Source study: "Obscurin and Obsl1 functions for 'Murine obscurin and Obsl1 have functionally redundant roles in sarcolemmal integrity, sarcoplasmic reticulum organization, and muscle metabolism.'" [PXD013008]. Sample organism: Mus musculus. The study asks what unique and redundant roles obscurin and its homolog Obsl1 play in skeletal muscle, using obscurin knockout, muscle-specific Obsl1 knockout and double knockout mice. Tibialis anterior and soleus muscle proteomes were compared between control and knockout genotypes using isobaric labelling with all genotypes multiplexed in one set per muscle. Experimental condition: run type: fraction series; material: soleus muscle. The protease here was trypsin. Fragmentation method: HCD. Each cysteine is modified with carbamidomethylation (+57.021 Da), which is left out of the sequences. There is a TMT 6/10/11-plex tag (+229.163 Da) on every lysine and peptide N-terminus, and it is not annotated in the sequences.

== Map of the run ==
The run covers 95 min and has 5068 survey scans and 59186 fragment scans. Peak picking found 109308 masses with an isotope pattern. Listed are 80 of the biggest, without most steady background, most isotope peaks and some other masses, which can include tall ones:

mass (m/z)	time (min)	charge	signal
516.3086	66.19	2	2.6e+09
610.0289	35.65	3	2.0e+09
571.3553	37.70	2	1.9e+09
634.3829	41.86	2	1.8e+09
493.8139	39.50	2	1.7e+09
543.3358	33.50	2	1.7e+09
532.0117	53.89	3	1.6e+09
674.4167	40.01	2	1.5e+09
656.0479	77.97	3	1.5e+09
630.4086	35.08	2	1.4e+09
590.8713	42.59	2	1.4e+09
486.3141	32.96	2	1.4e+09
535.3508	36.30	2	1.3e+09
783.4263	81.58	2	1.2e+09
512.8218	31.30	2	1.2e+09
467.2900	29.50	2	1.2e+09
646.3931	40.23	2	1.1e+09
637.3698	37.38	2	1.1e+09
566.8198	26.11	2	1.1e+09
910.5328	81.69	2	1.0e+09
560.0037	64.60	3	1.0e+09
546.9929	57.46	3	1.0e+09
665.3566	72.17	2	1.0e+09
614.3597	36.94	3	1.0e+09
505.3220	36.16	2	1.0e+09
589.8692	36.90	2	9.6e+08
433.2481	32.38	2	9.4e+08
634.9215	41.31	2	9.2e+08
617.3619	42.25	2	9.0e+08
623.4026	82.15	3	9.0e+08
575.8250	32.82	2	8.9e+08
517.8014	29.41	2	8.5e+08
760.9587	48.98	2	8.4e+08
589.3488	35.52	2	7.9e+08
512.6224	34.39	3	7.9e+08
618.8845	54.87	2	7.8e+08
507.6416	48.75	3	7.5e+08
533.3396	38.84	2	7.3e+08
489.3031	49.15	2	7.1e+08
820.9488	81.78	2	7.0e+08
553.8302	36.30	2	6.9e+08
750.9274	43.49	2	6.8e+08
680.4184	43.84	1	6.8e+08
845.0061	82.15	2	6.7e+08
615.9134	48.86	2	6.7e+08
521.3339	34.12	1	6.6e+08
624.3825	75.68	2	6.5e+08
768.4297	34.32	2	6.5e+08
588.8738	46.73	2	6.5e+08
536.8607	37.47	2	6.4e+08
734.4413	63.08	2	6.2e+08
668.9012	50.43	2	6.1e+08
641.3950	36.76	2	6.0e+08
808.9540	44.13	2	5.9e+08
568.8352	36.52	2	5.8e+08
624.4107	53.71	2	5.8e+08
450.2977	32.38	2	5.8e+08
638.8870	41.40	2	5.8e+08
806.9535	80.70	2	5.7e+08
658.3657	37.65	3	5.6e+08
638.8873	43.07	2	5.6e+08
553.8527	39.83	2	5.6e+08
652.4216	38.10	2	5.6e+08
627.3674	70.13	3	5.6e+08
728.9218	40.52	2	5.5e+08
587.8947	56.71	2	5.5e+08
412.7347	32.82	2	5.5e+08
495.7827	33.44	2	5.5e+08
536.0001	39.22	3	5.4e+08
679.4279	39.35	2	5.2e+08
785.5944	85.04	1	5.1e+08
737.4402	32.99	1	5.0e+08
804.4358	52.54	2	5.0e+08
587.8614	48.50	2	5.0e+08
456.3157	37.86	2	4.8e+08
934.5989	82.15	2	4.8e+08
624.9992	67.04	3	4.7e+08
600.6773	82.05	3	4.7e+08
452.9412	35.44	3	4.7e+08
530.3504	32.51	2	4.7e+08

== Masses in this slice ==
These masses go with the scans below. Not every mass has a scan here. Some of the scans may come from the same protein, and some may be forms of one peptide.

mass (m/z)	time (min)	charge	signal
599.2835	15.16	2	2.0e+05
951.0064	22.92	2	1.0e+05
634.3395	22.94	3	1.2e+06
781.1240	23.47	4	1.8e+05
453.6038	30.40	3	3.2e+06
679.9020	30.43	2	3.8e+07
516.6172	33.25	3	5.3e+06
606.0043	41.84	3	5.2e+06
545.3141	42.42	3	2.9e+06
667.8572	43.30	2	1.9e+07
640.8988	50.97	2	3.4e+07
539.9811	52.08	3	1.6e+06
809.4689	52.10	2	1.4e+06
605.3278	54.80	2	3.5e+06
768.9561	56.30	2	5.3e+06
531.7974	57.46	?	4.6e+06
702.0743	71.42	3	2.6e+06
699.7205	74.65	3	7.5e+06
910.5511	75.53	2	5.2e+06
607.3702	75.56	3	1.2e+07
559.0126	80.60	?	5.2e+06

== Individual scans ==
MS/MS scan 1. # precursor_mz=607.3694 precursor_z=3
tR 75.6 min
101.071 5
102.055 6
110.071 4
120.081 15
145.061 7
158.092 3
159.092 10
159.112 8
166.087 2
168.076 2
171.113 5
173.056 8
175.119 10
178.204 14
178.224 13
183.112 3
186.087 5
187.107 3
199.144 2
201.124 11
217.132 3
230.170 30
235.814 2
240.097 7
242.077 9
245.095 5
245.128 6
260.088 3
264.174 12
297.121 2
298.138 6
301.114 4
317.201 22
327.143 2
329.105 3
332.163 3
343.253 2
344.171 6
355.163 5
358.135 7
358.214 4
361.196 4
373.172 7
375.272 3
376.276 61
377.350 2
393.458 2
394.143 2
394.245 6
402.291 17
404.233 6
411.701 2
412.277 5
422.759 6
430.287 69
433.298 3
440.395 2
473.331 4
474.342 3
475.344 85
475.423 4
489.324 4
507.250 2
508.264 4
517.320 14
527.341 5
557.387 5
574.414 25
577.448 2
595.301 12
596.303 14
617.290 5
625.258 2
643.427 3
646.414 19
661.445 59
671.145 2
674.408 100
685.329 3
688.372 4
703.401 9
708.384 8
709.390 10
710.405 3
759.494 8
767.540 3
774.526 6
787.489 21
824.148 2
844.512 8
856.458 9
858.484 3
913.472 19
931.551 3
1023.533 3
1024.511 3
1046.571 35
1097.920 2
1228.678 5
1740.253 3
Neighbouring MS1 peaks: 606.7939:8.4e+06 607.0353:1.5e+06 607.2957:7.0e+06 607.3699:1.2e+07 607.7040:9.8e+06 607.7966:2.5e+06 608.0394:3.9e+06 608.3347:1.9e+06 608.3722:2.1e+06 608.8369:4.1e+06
Putative peptide: SIPFLGSDISVVK - 0.99
Peak annotations: 120.08 F immonium | 145.06 internal GS | 159.11 internal SV-CO | 171.11 internal LG | 183.11 internal IS-H2O | 187.11 internal SV | 199.14 internal VV | 201.12 internal IS | 217.13 internal PF-CO | 230.17 cleaved tag | 242.08 internal GSD-H2O | 245.13 internal PF | 260.09 internal GSD | 317.20 b1 | 358.21 internal IPF | 373.17 internal LGSD | 376.28 y1 | 402.29 a2 | 412.28 b2-H2O | 430.29 b2 | 475.34 y2 | 527.34 b3 | 557.39 y3-NH3 | 574.41 y3 | 617.29 internal PFLGSD | 643.43 y4-H2O | 646.41 a4 | 661.45 y4 | 674.41 b4 | 759.49 a5 | 774.53 y5 | 787.49 b5 | 844.51 b6 | 931.55 b7 | 1046.57 b8 | 1228.68 b10-H2O

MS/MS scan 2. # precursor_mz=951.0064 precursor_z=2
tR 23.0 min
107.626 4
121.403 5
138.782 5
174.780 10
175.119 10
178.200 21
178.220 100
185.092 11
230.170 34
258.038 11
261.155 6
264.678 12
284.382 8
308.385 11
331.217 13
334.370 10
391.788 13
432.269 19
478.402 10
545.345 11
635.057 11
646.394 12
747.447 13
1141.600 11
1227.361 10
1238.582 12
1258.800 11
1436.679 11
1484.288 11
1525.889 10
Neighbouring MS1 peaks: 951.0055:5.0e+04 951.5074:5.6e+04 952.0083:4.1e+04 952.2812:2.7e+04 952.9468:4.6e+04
Putative peptide: TTITTTTSSSTTVGSAR - 0.90
Peak annotations: 175.12 y1 | 230.17 cleaved tag | 331.22 b1 | 432.27 b2 | 545.35 b3 | 646.39 b4 | 747.45 b5 | 1238.58 y13-NH3

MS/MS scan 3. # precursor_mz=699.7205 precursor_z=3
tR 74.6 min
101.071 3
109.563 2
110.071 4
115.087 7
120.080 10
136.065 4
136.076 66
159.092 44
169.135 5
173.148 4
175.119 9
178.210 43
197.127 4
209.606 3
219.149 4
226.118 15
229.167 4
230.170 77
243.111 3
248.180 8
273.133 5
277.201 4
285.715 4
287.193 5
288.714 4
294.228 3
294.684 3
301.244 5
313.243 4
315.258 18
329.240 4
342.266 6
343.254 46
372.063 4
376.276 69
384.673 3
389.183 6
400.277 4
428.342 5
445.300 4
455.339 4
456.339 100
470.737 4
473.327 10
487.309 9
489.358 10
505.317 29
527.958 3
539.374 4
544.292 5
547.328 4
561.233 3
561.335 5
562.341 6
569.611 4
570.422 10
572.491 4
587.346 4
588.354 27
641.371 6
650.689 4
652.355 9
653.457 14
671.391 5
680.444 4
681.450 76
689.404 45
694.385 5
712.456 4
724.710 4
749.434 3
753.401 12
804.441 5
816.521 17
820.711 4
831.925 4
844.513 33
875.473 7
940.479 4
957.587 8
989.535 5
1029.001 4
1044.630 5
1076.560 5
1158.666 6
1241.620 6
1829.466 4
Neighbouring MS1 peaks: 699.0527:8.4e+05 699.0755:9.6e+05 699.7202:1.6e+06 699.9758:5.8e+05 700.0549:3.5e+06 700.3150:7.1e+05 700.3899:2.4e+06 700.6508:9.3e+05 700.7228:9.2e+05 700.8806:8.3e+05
Putative peptide: ILPQYLSNWTM(+15.99)EK - 0.99
Peak annotations: 101.07 Q immonium | 136.08 Y immonium | 159.09 W immonium | 226.12 internal PQ | 230.17 cleaved tag | 315.26 a1 | 343.25 b1 | 376.28 y1 | 389.18 internal PQY | 428.34 a2 | 456.34 b2 | 487.31 y2-H2O | 505.32 y2 | 588.35 y3-CH4SO | 652.36 y3 | 653.46 a4 | 681.45 b4 | 689.40 y4-CH4SO | 753.40 y4 | 816.52 a5 | 844.51 b5 | 1044.63 b7 | 1076.56 y7-CH4SO | 1158.67 b8

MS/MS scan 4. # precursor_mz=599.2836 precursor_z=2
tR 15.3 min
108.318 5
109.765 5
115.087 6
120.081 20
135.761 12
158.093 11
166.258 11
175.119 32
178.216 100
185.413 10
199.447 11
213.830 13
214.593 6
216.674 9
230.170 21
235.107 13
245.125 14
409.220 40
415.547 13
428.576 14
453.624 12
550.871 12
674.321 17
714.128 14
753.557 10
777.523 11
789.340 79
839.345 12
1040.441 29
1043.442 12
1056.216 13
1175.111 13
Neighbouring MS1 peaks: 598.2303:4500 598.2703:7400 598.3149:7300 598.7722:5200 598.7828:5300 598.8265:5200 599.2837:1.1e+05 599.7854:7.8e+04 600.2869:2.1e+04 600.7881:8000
Putative peptide: EEGEDFSR - 0.95
Peak annotations: 120.08 F immonium | 158.09 y1-NH3 | 175.12 y1 | 230.17 cleaved tag | 245.13 y2-NH3 | 409.22 y3 | 674.32 b4 | 789.34 b5 | 839.35 y7

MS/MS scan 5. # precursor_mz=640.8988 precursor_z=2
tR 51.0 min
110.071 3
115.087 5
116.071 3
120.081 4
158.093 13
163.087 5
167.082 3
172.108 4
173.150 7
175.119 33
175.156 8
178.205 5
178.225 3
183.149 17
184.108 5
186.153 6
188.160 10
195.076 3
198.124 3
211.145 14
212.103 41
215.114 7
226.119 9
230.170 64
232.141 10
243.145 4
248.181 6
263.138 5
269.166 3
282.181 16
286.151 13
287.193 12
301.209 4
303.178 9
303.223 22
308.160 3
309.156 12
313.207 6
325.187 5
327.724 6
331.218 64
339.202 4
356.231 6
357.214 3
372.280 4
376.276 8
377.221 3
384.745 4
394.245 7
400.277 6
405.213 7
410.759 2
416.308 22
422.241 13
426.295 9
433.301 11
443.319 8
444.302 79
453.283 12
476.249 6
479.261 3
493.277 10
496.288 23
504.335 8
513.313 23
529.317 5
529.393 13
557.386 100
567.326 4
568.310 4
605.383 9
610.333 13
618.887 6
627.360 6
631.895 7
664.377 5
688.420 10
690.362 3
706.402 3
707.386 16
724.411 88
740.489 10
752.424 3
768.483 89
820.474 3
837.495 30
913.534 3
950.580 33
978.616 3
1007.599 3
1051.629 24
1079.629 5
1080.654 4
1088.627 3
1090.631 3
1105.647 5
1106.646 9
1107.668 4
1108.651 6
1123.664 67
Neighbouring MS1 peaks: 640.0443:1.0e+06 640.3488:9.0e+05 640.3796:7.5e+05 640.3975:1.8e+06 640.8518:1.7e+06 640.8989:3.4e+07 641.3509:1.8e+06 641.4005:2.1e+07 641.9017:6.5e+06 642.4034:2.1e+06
Putative peptide: TIIPNPLAGR - 0.99
Peak annotations: 158.09 y1-NH3 | 175.12 y1 | 183.15 internal IP-CO | 184.11 internal PN-CO | 211.15 internal IP | 212.10 internal PN | 215.11 y2-NH3 | 230.17 cleaved tag | 232.14 y2 | 282.18 internal PLA | 286.15 y3-NH3 | 303.18 y3 | 303.22 a1 | 309.16 internal PNP | 325.19 internal IPN | 331.22 b1 | 339.20 internal PLAG | 416.31 a2 | 422.24 internal IPNP | 426.30 b2-H2O | 444.30 b2 | 493.28 internal PNPLA | 496.29 y5-NH3 | 513.31 y5 | 529.39 a3 | 557.39 b3 | 610.33 y6-NH3 | 627.36 y6 | 631.90 parent-H2O^2 | 707.39 y7-NH3 | 724.41 y7 | 740.49 a5 | 768.48 b5 | 820.47 y8-NH3 | 837.50 y8 | 950.58 y9 | 978.62 b7

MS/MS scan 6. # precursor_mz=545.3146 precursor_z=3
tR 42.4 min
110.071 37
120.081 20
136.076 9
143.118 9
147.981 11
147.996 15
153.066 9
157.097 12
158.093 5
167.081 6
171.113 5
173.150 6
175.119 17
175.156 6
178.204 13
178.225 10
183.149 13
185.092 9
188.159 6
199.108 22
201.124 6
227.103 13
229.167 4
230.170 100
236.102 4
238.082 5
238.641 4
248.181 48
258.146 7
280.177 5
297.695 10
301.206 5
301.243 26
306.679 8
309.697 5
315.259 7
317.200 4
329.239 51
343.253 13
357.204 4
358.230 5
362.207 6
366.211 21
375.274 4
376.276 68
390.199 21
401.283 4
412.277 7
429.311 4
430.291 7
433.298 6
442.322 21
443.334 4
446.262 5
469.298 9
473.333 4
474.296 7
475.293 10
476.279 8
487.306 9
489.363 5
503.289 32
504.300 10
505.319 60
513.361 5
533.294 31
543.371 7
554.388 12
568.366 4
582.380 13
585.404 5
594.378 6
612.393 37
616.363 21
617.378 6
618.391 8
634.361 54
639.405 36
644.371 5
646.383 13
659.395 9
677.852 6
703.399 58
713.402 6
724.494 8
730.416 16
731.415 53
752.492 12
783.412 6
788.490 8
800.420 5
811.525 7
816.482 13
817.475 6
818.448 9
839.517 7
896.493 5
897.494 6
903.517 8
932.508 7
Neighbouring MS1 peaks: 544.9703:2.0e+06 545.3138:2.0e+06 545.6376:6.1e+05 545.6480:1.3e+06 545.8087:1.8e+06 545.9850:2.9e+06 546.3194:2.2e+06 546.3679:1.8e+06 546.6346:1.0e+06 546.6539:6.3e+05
Putative peptide: VM(+15.99)GLGLSPEEK - 0.99
Peak annotations: 230.17 cleaved tag | 258.15 internal GLS | 301.24 a1 | 329.24 b1 | 357.20 y4-H2O^2 | 366.21 y4^2 | 376.28 y1 | 412.28 b2-CH4SO | 469.30 b3-CH4SO | 476.28 b2 | 487.31 y2-H2O | 505.32 y2 | 533.29 b3 | 582.38 b4-CH4SO | 634.36 y3 | 639.41 b5-CH4SO | 646.38 b4 | 703.40 b5 | 713.40 y4-H2O | 731.42 y4 | 752.49 b6-CH4SO | 788.49 a6 | 816.48 b6 | 818.45 y5 | 839.52 b7-CH4SO | 903.52 b7

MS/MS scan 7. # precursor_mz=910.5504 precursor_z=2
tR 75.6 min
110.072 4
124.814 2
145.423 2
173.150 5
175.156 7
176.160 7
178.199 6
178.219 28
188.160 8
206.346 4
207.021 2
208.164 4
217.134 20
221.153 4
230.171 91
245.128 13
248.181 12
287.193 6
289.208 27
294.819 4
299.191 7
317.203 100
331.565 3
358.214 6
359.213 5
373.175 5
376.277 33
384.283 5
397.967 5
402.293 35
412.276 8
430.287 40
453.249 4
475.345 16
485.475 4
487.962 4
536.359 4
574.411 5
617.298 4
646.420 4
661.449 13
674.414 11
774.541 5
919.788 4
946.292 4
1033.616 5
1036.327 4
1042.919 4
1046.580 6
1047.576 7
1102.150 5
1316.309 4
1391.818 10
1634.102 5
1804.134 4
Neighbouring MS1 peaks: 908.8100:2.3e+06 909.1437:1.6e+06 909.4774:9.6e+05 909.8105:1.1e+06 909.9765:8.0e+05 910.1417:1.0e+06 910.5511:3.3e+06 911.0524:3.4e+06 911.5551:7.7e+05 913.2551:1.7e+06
The same neutral mass as scan 1, at another charge and at about the same time. Shared peaks include that scan's b2, b4, b8, y1, y2, y3, y4 and y5.
Putative peptide: SIPFLGSDISVVK - 0.99
Peak annotations: 217.13 internal PF-CO | 230.17 cleaved tag | 245.13 internal PF | 289.21 a1 | 317.20 b1 | 358.21 internal IPF | 373.18 internal LGSD | 376.28 y1 | 402.29 a2 | 412.28 b2-H2O | 430.29 b2 | 475.35 y2 | 574.41 y3 | 617.30 internal PFLGSD | 646.42 a4 | 661.45 y4 | 674.41 b4 | 774.54 y5 | 1033.62 y8 | 1046.58 b8 | 1047.58 b8 iso1

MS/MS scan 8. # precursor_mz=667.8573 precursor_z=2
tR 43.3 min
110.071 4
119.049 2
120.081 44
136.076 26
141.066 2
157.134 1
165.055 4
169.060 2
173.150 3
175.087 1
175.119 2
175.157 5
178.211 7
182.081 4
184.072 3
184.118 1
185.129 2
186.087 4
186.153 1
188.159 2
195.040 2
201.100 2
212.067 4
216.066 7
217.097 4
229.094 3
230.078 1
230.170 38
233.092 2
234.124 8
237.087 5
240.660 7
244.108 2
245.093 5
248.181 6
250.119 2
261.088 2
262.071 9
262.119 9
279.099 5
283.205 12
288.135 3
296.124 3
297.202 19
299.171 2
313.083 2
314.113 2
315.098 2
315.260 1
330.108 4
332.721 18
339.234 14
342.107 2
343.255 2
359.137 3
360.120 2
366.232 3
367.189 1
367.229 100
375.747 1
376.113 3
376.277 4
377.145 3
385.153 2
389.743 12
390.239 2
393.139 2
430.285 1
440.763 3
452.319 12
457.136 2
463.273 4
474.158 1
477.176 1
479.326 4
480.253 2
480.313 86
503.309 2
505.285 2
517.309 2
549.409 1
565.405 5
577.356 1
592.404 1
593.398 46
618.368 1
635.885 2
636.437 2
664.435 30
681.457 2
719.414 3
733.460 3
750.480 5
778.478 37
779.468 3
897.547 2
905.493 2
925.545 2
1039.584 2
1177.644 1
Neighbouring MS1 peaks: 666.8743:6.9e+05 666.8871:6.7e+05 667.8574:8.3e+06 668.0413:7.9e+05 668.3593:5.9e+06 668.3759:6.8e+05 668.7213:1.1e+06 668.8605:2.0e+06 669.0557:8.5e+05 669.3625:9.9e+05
Putative peptide: HILANFNNY - 0.99
Peak annotations: 110.07 H immonium | 120.08 F immonium | 136.08 Y immonium | 157.13 internal LA-CO | 182.08 y1 | 185.13 internal LA | 186.09 internal AN | 201.10 internal NN-CO | 229.09 internal NN | 230.17 cleaved tag | 234.12 internal NF-CO | 262.12 internal NF | 279.10 y2-NH3 | 296.12 y2 | 299.17 internal LAN | 332.72 b4^2 | 339.23 a1 | 367.23 b1 | 389.74 b5^2 | 393.14 y3-NH3 | 452.32 a2 | 463.27 b6^2 | 480.31 b2 | 565.41 a3 | 593.40 b3 | 636.44 a4 | 664.44 b4 | 750.48 a5 | 778.48 b5 | 897.55 a6 | 925.55 b6 | 1039.58 b7

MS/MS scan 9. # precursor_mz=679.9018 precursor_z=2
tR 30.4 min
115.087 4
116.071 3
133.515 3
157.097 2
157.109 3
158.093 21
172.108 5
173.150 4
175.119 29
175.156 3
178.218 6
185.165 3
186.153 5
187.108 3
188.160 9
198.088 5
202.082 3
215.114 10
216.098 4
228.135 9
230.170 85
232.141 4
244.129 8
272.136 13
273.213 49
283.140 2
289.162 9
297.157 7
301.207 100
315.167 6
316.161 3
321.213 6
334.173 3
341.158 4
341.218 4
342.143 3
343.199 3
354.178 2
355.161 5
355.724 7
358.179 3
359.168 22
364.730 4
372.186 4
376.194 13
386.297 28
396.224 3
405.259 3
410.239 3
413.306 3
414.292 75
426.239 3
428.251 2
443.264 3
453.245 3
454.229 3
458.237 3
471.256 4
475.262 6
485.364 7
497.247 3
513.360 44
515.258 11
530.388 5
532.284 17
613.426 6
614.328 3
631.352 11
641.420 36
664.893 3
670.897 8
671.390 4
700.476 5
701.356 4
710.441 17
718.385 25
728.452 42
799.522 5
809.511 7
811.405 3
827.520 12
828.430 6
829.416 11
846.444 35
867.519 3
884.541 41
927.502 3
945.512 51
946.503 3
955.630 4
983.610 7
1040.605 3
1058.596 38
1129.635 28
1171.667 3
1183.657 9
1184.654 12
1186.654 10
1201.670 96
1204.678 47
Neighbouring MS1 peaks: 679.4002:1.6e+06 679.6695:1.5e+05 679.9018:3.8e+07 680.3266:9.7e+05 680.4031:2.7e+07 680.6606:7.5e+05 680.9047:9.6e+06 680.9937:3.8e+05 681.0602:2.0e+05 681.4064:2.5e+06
Putative peptide: AIVQSVGVSGGR - 0.99
Peak annotations: 157.10 internal VG | 157.11 y1-H2O | 158.09 y1-NH3 | 175.12 y1 | 187.11 internal SV | 198.09 internal QS-H2O | 202.08 internal SGG | 215.11 y2-NH3 | 216.10 internal QS | 228.14 internal VQ | 230.17 cleaved tag | 232.14 y2 | 244.13 internal SVG | 272.14 y3-NH3 | 273.21 a1 | 289.16 y3 | 297.16 internal VQS-H2O | 301.21 b1 | 315.17 internal VQS | 341.22 internal IVQ | 343.20 internal SVGV | 358.18 y4-H2O | 359.17 y4-NH3 | 372.19 internal QSVG | 376.19 y4 | 386.30 a2 | 414.29 b2 | 428.25 internal IVQS | 458.24 y5-NH3 | 475.26 y5 | 485.36 a3 | 513.36 b3 | 515.26 y6-NH3 | 532.28 y6 | 613.43 a4 | 614.33 y7-NH3 | 631.35 y7 | 641.42 b4 | 670.90 parent-H2O^2 | 671.39 parent-NH3^2 | 701.36 y8-NH3 | 710.44 b5-H2O | 718.39 y8 | 728.45 b5 | 799.52 a6 | 809.51 b6-H2O | 827.52 b6 | 828.43 y9-H2O | 829.42 y9-NH3 | 846.44 y9 | 867.52 b7-NH3 | 884.54 b7 | 927.50 y10-H2O | 945.51 y10 | 983.61 b8 | 1058.60 y11

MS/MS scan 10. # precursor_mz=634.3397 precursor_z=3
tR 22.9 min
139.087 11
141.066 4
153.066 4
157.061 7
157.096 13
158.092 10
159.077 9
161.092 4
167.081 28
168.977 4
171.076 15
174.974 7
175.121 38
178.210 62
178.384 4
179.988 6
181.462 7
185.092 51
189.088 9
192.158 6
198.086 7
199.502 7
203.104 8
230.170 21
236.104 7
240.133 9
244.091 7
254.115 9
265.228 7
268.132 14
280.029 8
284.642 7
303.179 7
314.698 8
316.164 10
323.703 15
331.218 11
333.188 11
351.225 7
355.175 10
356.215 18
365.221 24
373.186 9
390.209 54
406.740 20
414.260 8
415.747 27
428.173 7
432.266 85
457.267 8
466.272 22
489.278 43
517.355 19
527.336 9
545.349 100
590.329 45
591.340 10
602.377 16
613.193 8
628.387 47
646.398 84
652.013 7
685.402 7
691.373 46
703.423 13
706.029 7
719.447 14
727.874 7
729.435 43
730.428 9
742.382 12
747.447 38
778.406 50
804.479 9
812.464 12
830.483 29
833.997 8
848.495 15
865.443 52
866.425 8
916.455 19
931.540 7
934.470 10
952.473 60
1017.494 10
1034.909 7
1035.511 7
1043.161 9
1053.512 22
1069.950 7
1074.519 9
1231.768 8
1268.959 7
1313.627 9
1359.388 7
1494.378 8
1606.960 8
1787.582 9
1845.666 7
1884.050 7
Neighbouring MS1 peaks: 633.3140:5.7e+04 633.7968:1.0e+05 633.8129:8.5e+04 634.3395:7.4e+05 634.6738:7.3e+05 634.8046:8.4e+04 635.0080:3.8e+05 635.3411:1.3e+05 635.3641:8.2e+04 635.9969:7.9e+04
Same neutral mass as scan 2, in a different charge state and at about the same time. Shared peaks include that scan's b1, b2, b3, b4, b5 and y1.
Putative peptide: TTITTTTSSSTTVGSAR - 0.99
Peak annotations: 141.07 internal SA-H2O | 157.10 internal VG | 158.09 y1-NH3 | 159.08 internal SA | 161.09 internal TS-CO | 171.08 internal TS-H2O | 175.12 y1 | 185.09 internal TT-H2O | 189.09 internal TS | 203.10 internal TT | 230.17 cleaved tag | 316.16 y3-NH3 | 331.22 b1 | 333.19 y3 | 373.19 y4-NH3 | 390.21 y4 | 414.26 b2-H2O | 432.27 b2 | 489.28 y5 | 517.36 a3 | 527.34 b3-H2O | 545.35 b3 | 590.33 y6 | 628.39 b4-H2O | 646.40 b4 | 691.37 y7 | 719.45 a5 | 729.44 b5-H2O | 747.45 b5 | 778.41 y8 | 830.48 b6-H2O | 848.50 b6 | 865.44 y9 | 931.54 b7-H2O | 934.47 y10-H2O | 952.47 y10 | 1035.51 y11-H2O | 1053.51 y11

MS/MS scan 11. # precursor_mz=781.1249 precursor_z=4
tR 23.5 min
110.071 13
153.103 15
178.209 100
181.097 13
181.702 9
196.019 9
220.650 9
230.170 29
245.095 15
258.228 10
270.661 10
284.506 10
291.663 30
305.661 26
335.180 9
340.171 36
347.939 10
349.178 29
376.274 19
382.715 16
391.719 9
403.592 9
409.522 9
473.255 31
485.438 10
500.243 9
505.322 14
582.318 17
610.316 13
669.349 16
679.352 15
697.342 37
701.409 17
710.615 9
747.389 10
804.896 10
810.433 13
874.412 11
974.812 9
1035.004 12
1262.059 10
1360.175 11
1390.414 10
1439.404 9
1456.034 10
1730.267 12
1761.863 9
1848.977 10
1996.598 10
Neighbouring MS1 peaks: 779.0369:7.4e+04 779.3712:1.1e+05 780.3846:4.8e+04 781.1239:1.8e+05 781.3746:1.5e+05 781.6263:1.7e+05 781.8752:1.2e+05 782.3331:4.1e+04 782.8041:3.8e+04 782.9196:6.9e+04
Putative peptide: EGGHSLPM(+15.99)SQEDDEEEEKDEK - 0.90
Peak annotations: 110.07 H immonium | 230.17 cleaved tag | 305.66 b4^2 | 340.17 b5-H2O^2 | 349.18 b5^2 | 376.27 y1 | 473.26 b3 | 505.32 y2 | 582.32 a4 | 610.32 b4 | 669.35 a5 | 697.34 b5 | 747.39 y8^2 | 804.90 y9^2 | 810.43 b6

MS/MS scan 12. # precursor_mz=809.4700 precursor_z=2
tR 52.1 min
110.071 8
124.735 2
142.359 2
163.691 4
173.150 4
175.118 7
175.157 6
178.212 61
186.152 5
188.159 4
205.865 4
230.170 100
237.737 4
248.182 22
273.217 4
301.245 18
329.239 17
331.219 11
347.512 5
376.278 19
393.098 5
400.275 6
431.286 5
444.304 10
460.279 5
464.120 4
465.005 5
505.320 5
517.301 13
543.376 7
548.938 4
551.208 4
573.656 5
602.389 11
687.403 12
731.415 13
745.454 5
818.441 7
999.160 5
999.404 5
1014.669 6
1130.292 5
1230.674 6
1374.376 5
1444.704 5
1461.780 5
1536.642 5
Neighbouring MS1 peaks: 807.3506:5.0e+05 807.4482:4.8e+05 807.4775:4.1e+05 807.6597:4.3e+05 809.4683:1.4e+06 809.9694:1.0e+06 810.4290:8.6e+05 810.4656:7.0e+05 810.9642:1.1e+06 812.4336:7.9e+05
Against scan 6, the neutral mass is about 16.00 Da lighter. Recurring here: that scan's b1, y1, y2, y4 and y5. Shifted by that mass: that scan's b2 to 460.28, b3 to 517.30, b5 to 687.40.
Putative peptide: VMGLGLSPEEK - 0.99
Peak annotations: 230.17 cleaved tag | 301.25 a1 | 329.24 b1 | 376.28 y1 | 460.28 b2 | 505.32 y2 | 517.30 b3 | 687.40 b5 | 731.42 y4 | 818.44 y5

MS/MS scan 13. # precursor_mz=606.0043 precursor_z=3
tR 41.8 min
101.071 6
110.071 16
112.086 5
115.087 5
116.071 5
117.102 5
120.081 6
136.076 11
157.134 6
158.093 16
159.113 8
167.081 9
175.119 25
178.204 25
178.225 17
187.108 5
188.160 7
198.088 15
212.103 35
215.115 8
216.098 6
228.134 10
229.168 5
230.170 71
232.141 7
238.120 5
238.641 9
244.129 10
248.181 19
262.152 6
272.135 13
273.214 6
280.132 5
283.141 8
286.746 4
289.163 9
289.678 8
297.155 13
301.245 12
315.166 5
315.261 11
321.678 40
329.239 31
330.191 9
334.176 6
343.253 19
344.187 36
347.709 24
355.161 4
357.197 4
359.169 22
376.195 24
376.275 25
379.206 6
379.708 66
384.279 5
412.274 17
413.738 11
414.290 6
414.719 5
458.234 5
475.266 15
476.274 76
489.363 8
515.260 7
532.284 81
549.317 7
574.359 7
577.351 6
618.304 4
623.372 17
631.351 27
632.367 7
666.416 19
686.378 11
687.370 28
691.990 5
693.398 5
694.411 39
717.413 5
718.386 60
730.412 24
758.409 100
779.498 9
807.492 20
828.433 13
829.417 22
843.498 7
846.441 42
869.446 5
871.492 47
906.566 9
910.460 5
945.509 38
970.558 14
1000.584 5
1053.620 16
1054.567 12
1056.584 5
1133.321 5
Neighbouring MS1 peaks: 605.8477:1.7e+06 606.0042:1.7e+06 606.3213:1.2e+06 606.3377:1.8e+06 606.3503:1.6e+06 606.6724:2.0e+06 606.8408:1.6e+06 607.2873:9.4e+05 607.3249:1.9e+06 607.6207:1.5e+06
Compared with scan 9, this peptide measures about 457.20 Da heavier. Shared peaks include scan 9's y3, y4, y5, y6, y7, y8, y9 and y10. Shifted by that mass: scan 9's b1 to 758.41 (b5 here), b2 to 871.49 (b6 here), b3 to 970.56 (b7 here).
Putative peptide: VM(+15.99)PNAIVQSVGVSGGR - 0.99
Peak annotations: 101.07 Q immonium | 112.09 R-NH3 immonium | 158.09 y1-NH3 | 159.11 internal SV-CO | 175.12 y1 | 187.11 internal SV | 198.09 internal QS-H2O | 212.10 internal PN | 215.12 y2-NH3 | 216.10 internal QS | 228.13 internal VQ | 230.17 cleaved tag | 232.14 y2 | 244.13 internal SVG | 272.14 y3-NH3 | 283.14 internal PNA | 289.16 y3 | 297.16 internal VQS-H2O | 301.25 a1 | 315.17 internal VQS | 329.24 b1 | 359.17 y4-NH3 | 376.20 y4 | 412.27 b2-CH4SO | 414.72 y9-H2O^2 | 458.23 y5-NH3 | 475.27 y5 | 476.27 b2 | 515.26 y6-NH3 | 532.28 y6 | 623.37 b4-CH4SO | 631.35 y7 | 687.37 b4 | 694.41 b5-CH4SO | 718.39 y8 | 730.41 a5 | 758.41 b5 | 807.49 b6-CH4SO | 828.43 y9-H2O | 829.42 y9-NH3 | 843.50 a6 | 846.44 y9 | 871.49 b6 | 906.57 b7-CH4SO | 945.51 y10 | 970.56 b7

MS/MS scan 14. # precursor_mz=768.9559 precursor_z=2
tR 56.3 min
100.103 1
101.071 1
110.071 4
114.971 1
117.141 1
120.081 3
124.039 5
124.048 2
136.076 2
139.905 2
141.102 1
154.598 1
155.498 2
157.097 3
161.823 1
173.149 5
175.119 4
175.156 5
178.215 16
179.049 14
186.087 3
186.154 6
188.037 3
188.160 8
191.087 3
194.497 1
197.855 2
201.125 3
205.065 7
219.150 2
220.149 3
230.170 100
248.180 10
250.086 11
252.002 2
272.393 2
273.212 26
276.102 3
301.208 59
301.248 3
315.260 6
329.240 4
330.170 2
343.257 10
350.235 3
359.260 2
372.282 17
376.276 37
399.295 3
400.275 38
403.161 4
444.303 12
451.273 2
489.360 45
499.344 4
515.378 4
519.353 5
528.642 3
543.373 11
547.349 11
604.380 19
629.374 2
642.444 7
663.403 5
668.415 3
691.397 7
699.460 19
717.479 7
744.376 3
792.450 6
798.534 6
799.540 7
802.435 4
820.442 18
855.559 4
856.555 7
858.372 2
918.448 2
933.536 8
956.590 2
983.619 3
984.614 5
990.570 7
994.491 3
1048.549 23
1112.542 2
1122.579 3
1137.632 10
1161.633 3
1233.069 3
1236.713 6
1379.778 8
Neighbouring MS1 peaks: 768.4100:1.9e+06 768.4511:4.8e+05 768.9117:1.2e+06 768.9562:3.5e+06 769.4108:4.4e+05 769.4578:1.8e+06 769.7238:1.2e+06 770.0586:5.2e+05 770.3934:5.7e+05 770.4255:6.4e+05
Putative peptide: AGLDSFLDIK - 0.95
Peak annotations: 120.08 F immonium | 230.17 cleaved tag | 273.21 a1 | 301.21 b1 | 376.28 y1 | 489.36 y2 | 604.38 y3 | 699.46 y4-H2O | 717.48 y4 | 792.45 a6 | 802.44 b6-H2O | 820.44 b6 | 933.54 b7 | 1048.55 b8 | 1161.63 b9 | 1236.71 y9

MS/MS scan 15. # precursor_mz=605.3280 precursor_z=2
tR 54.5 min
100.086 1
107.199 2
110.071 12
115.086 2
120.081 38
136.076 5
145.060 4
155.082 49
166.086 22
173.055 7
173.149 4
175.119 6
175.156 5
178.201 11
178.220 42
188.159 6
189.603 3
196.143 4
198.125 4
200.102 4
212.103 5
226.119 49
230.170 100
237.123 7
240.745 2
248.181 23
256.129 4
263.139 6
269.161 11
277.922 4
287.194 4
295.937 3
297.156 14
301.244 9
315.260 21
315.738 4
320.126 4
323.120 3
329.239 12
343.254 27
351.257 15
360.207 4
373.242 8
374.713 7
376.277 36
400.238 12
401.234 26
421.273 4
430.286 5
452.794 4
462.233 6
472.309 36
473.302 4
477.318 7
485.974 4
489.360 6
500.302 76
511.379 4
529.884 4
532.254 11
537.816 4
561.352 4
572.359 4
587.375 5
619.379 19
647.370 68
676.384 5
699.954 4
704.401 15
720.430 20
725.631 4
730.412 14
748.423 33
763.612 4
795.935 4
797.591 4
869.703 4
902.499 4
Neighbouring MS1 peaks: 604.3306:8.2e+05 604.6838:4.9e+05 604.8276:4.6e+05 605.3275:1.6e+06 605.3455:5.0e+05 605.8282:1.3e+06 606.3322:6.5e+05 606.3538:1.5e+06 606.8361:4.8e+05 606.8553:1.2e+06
Putative peptide: GGGVFTPGAAF - 0.99
Peak annotations: 120.08 F immonium | 166.09 y1 | 200.10 internal GAA | 226.12 internal PGA | 230.17 cleaved tag | 237.12 y2 | 256.13 internal TPG | 287.19 b1 | 297.16 internal PGAA | 373.24 a3 | 401.23 b3 | 462.23 y5 | 472.31 a4 | 500.30 b4 | 619.38 a5 | 647.37 b5 | 730.41 b6-H2O | 748.42 b6 | 902.50 b8

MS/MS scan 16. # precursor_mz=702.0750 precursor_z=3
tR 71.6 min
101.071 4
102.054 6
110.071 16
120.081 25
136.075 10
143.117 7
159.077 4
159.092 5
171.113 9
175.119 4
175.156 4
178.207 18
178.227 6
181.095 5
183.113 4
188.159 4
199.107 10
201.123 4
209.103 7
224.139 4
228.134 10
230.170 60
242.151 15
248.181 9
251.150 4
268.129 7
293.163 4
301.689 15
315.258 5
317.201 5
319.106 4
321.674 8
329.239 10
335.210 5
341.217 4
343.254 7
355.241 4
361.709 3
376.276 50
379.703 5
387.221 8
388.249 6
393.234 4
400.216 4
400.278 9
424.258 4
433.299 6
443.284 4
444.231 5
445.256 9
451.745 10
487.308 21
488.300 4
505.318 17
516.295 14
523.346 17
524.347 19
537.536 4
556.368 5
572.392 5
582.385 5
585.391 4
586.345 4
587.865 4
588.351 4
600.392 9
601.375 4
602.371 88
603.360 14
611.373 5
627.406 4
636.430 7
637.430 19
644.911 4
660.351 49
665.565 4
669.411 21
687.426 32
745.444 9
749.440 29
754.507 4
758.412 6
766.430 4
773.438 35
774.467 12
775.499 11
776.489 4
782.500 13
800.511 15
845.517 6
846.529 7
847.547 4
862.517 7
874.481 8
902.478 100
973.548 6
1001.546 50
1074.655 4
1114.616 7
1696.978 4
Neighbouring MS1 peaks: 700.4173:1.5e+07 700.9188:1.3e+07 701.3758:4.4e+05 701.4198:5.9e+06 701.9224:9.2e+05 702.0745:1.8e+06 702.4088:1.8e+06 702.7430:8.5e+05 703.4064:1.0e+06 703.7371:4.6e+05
Putative peptide: SQASGIEVIQLFPEK - 0.99
Peak annotations: 101.07 Q immonium | 102.05 E immonium | 120.08 F immonium | 143.12 internal GI-CO | 159.08 internal AS | 171.11 internal GI | 230.17 cleaved tag | 242.15 internal IQ | 301.69 y3^2 | 317.20 b1 | 341.22 internal VIQ | 376.28 y1 | 445.26 b2 | 487.31 y2-H2O | 488.30 a3 | 505.32 y2 | 516.30 b3 | 602.37 y3 | 660.35 b5 | 745.44 a6 | 749.44 y4 | 773.44 b6 | 862.52 y5 | 874.48 a7 | 902.48 b7 | 973.55 y6-NH3 | 1001.55 b8

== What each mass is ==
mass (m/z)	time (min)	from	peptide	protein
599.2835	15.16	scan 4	EEGEDFSR	Hrc
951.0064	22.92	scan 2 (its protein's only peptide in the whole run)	TTITTTTSSSTTVGSAR	Myadm (rests on one peptide)
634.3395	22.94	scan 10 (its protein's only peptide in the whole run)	TTITTTTSSSTTVGSAR	Myadm (rests on one peptide)
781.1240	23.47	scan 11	EGGHSLPM(+15.99)SQEDDEEEEKDEK	Hrc
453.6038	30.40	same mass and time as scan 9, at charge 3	AIVQSVGVSGGR	Aifm1
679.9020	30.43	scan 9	AIVQSVGVSGGR	Aifm1
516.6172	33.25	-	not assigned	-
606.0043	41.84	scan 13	VM(+15.99)PNAIVQSVGVSGGR	Aifm1
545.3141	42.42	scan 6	VM(+15.99)GLGLSPEEK	Aifm1
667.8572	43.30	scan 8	HILANFNNY	Tpt1
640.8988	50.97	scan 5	TIIPNPLAGR	Hrc
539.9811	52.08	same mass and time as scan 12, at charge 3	VMGLGLSPEEK	Aifm1
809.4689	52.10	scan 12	VMGLGLSPEEK	Aifm1
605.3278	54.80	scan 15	GGGVFTPGAAF	Sccpdh
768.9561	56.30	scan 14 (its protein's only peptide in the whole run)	AGLDSFLDIK	Ccdc73 (rests on one peptide)
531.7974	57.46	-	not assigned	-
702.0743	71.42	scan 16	SQASGIEVIQLFPEK	Aifm1
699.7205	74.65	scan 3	ILPQYLSNWTM(+15.99)EK	Aifm1
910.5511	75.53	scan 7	SIPFLGSDISVVK	Sccpdh
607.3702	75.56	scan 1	SIPFLGSDISVVK	Sccpdh
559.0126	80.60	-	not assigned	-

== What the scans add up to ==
- Scans 1, 7 and 15: 2 peptides of Saccharopine dehydrogenase-like oxidoreductase (Sccpdh, Q8R127). These scans cover residues 245-257 and 395-405 of its 429 residues.
- Scans 3, 6, 9, 12, 13 and 16: 5 peptides of Apoptosis-inducing factor 1, mitochondrial (Aifm1, Q9Z0X1). These scans cover residues 98-108, 322-336, 342-354 and 362-377 of its 612 residues.
- Scans 4, 5 and 11: 3 peptides of Histidine rich calcium binding protein (Hrc, G5E8J6). These scans cover residues 75-82, 561-581 and 624-633 of its 738 residues.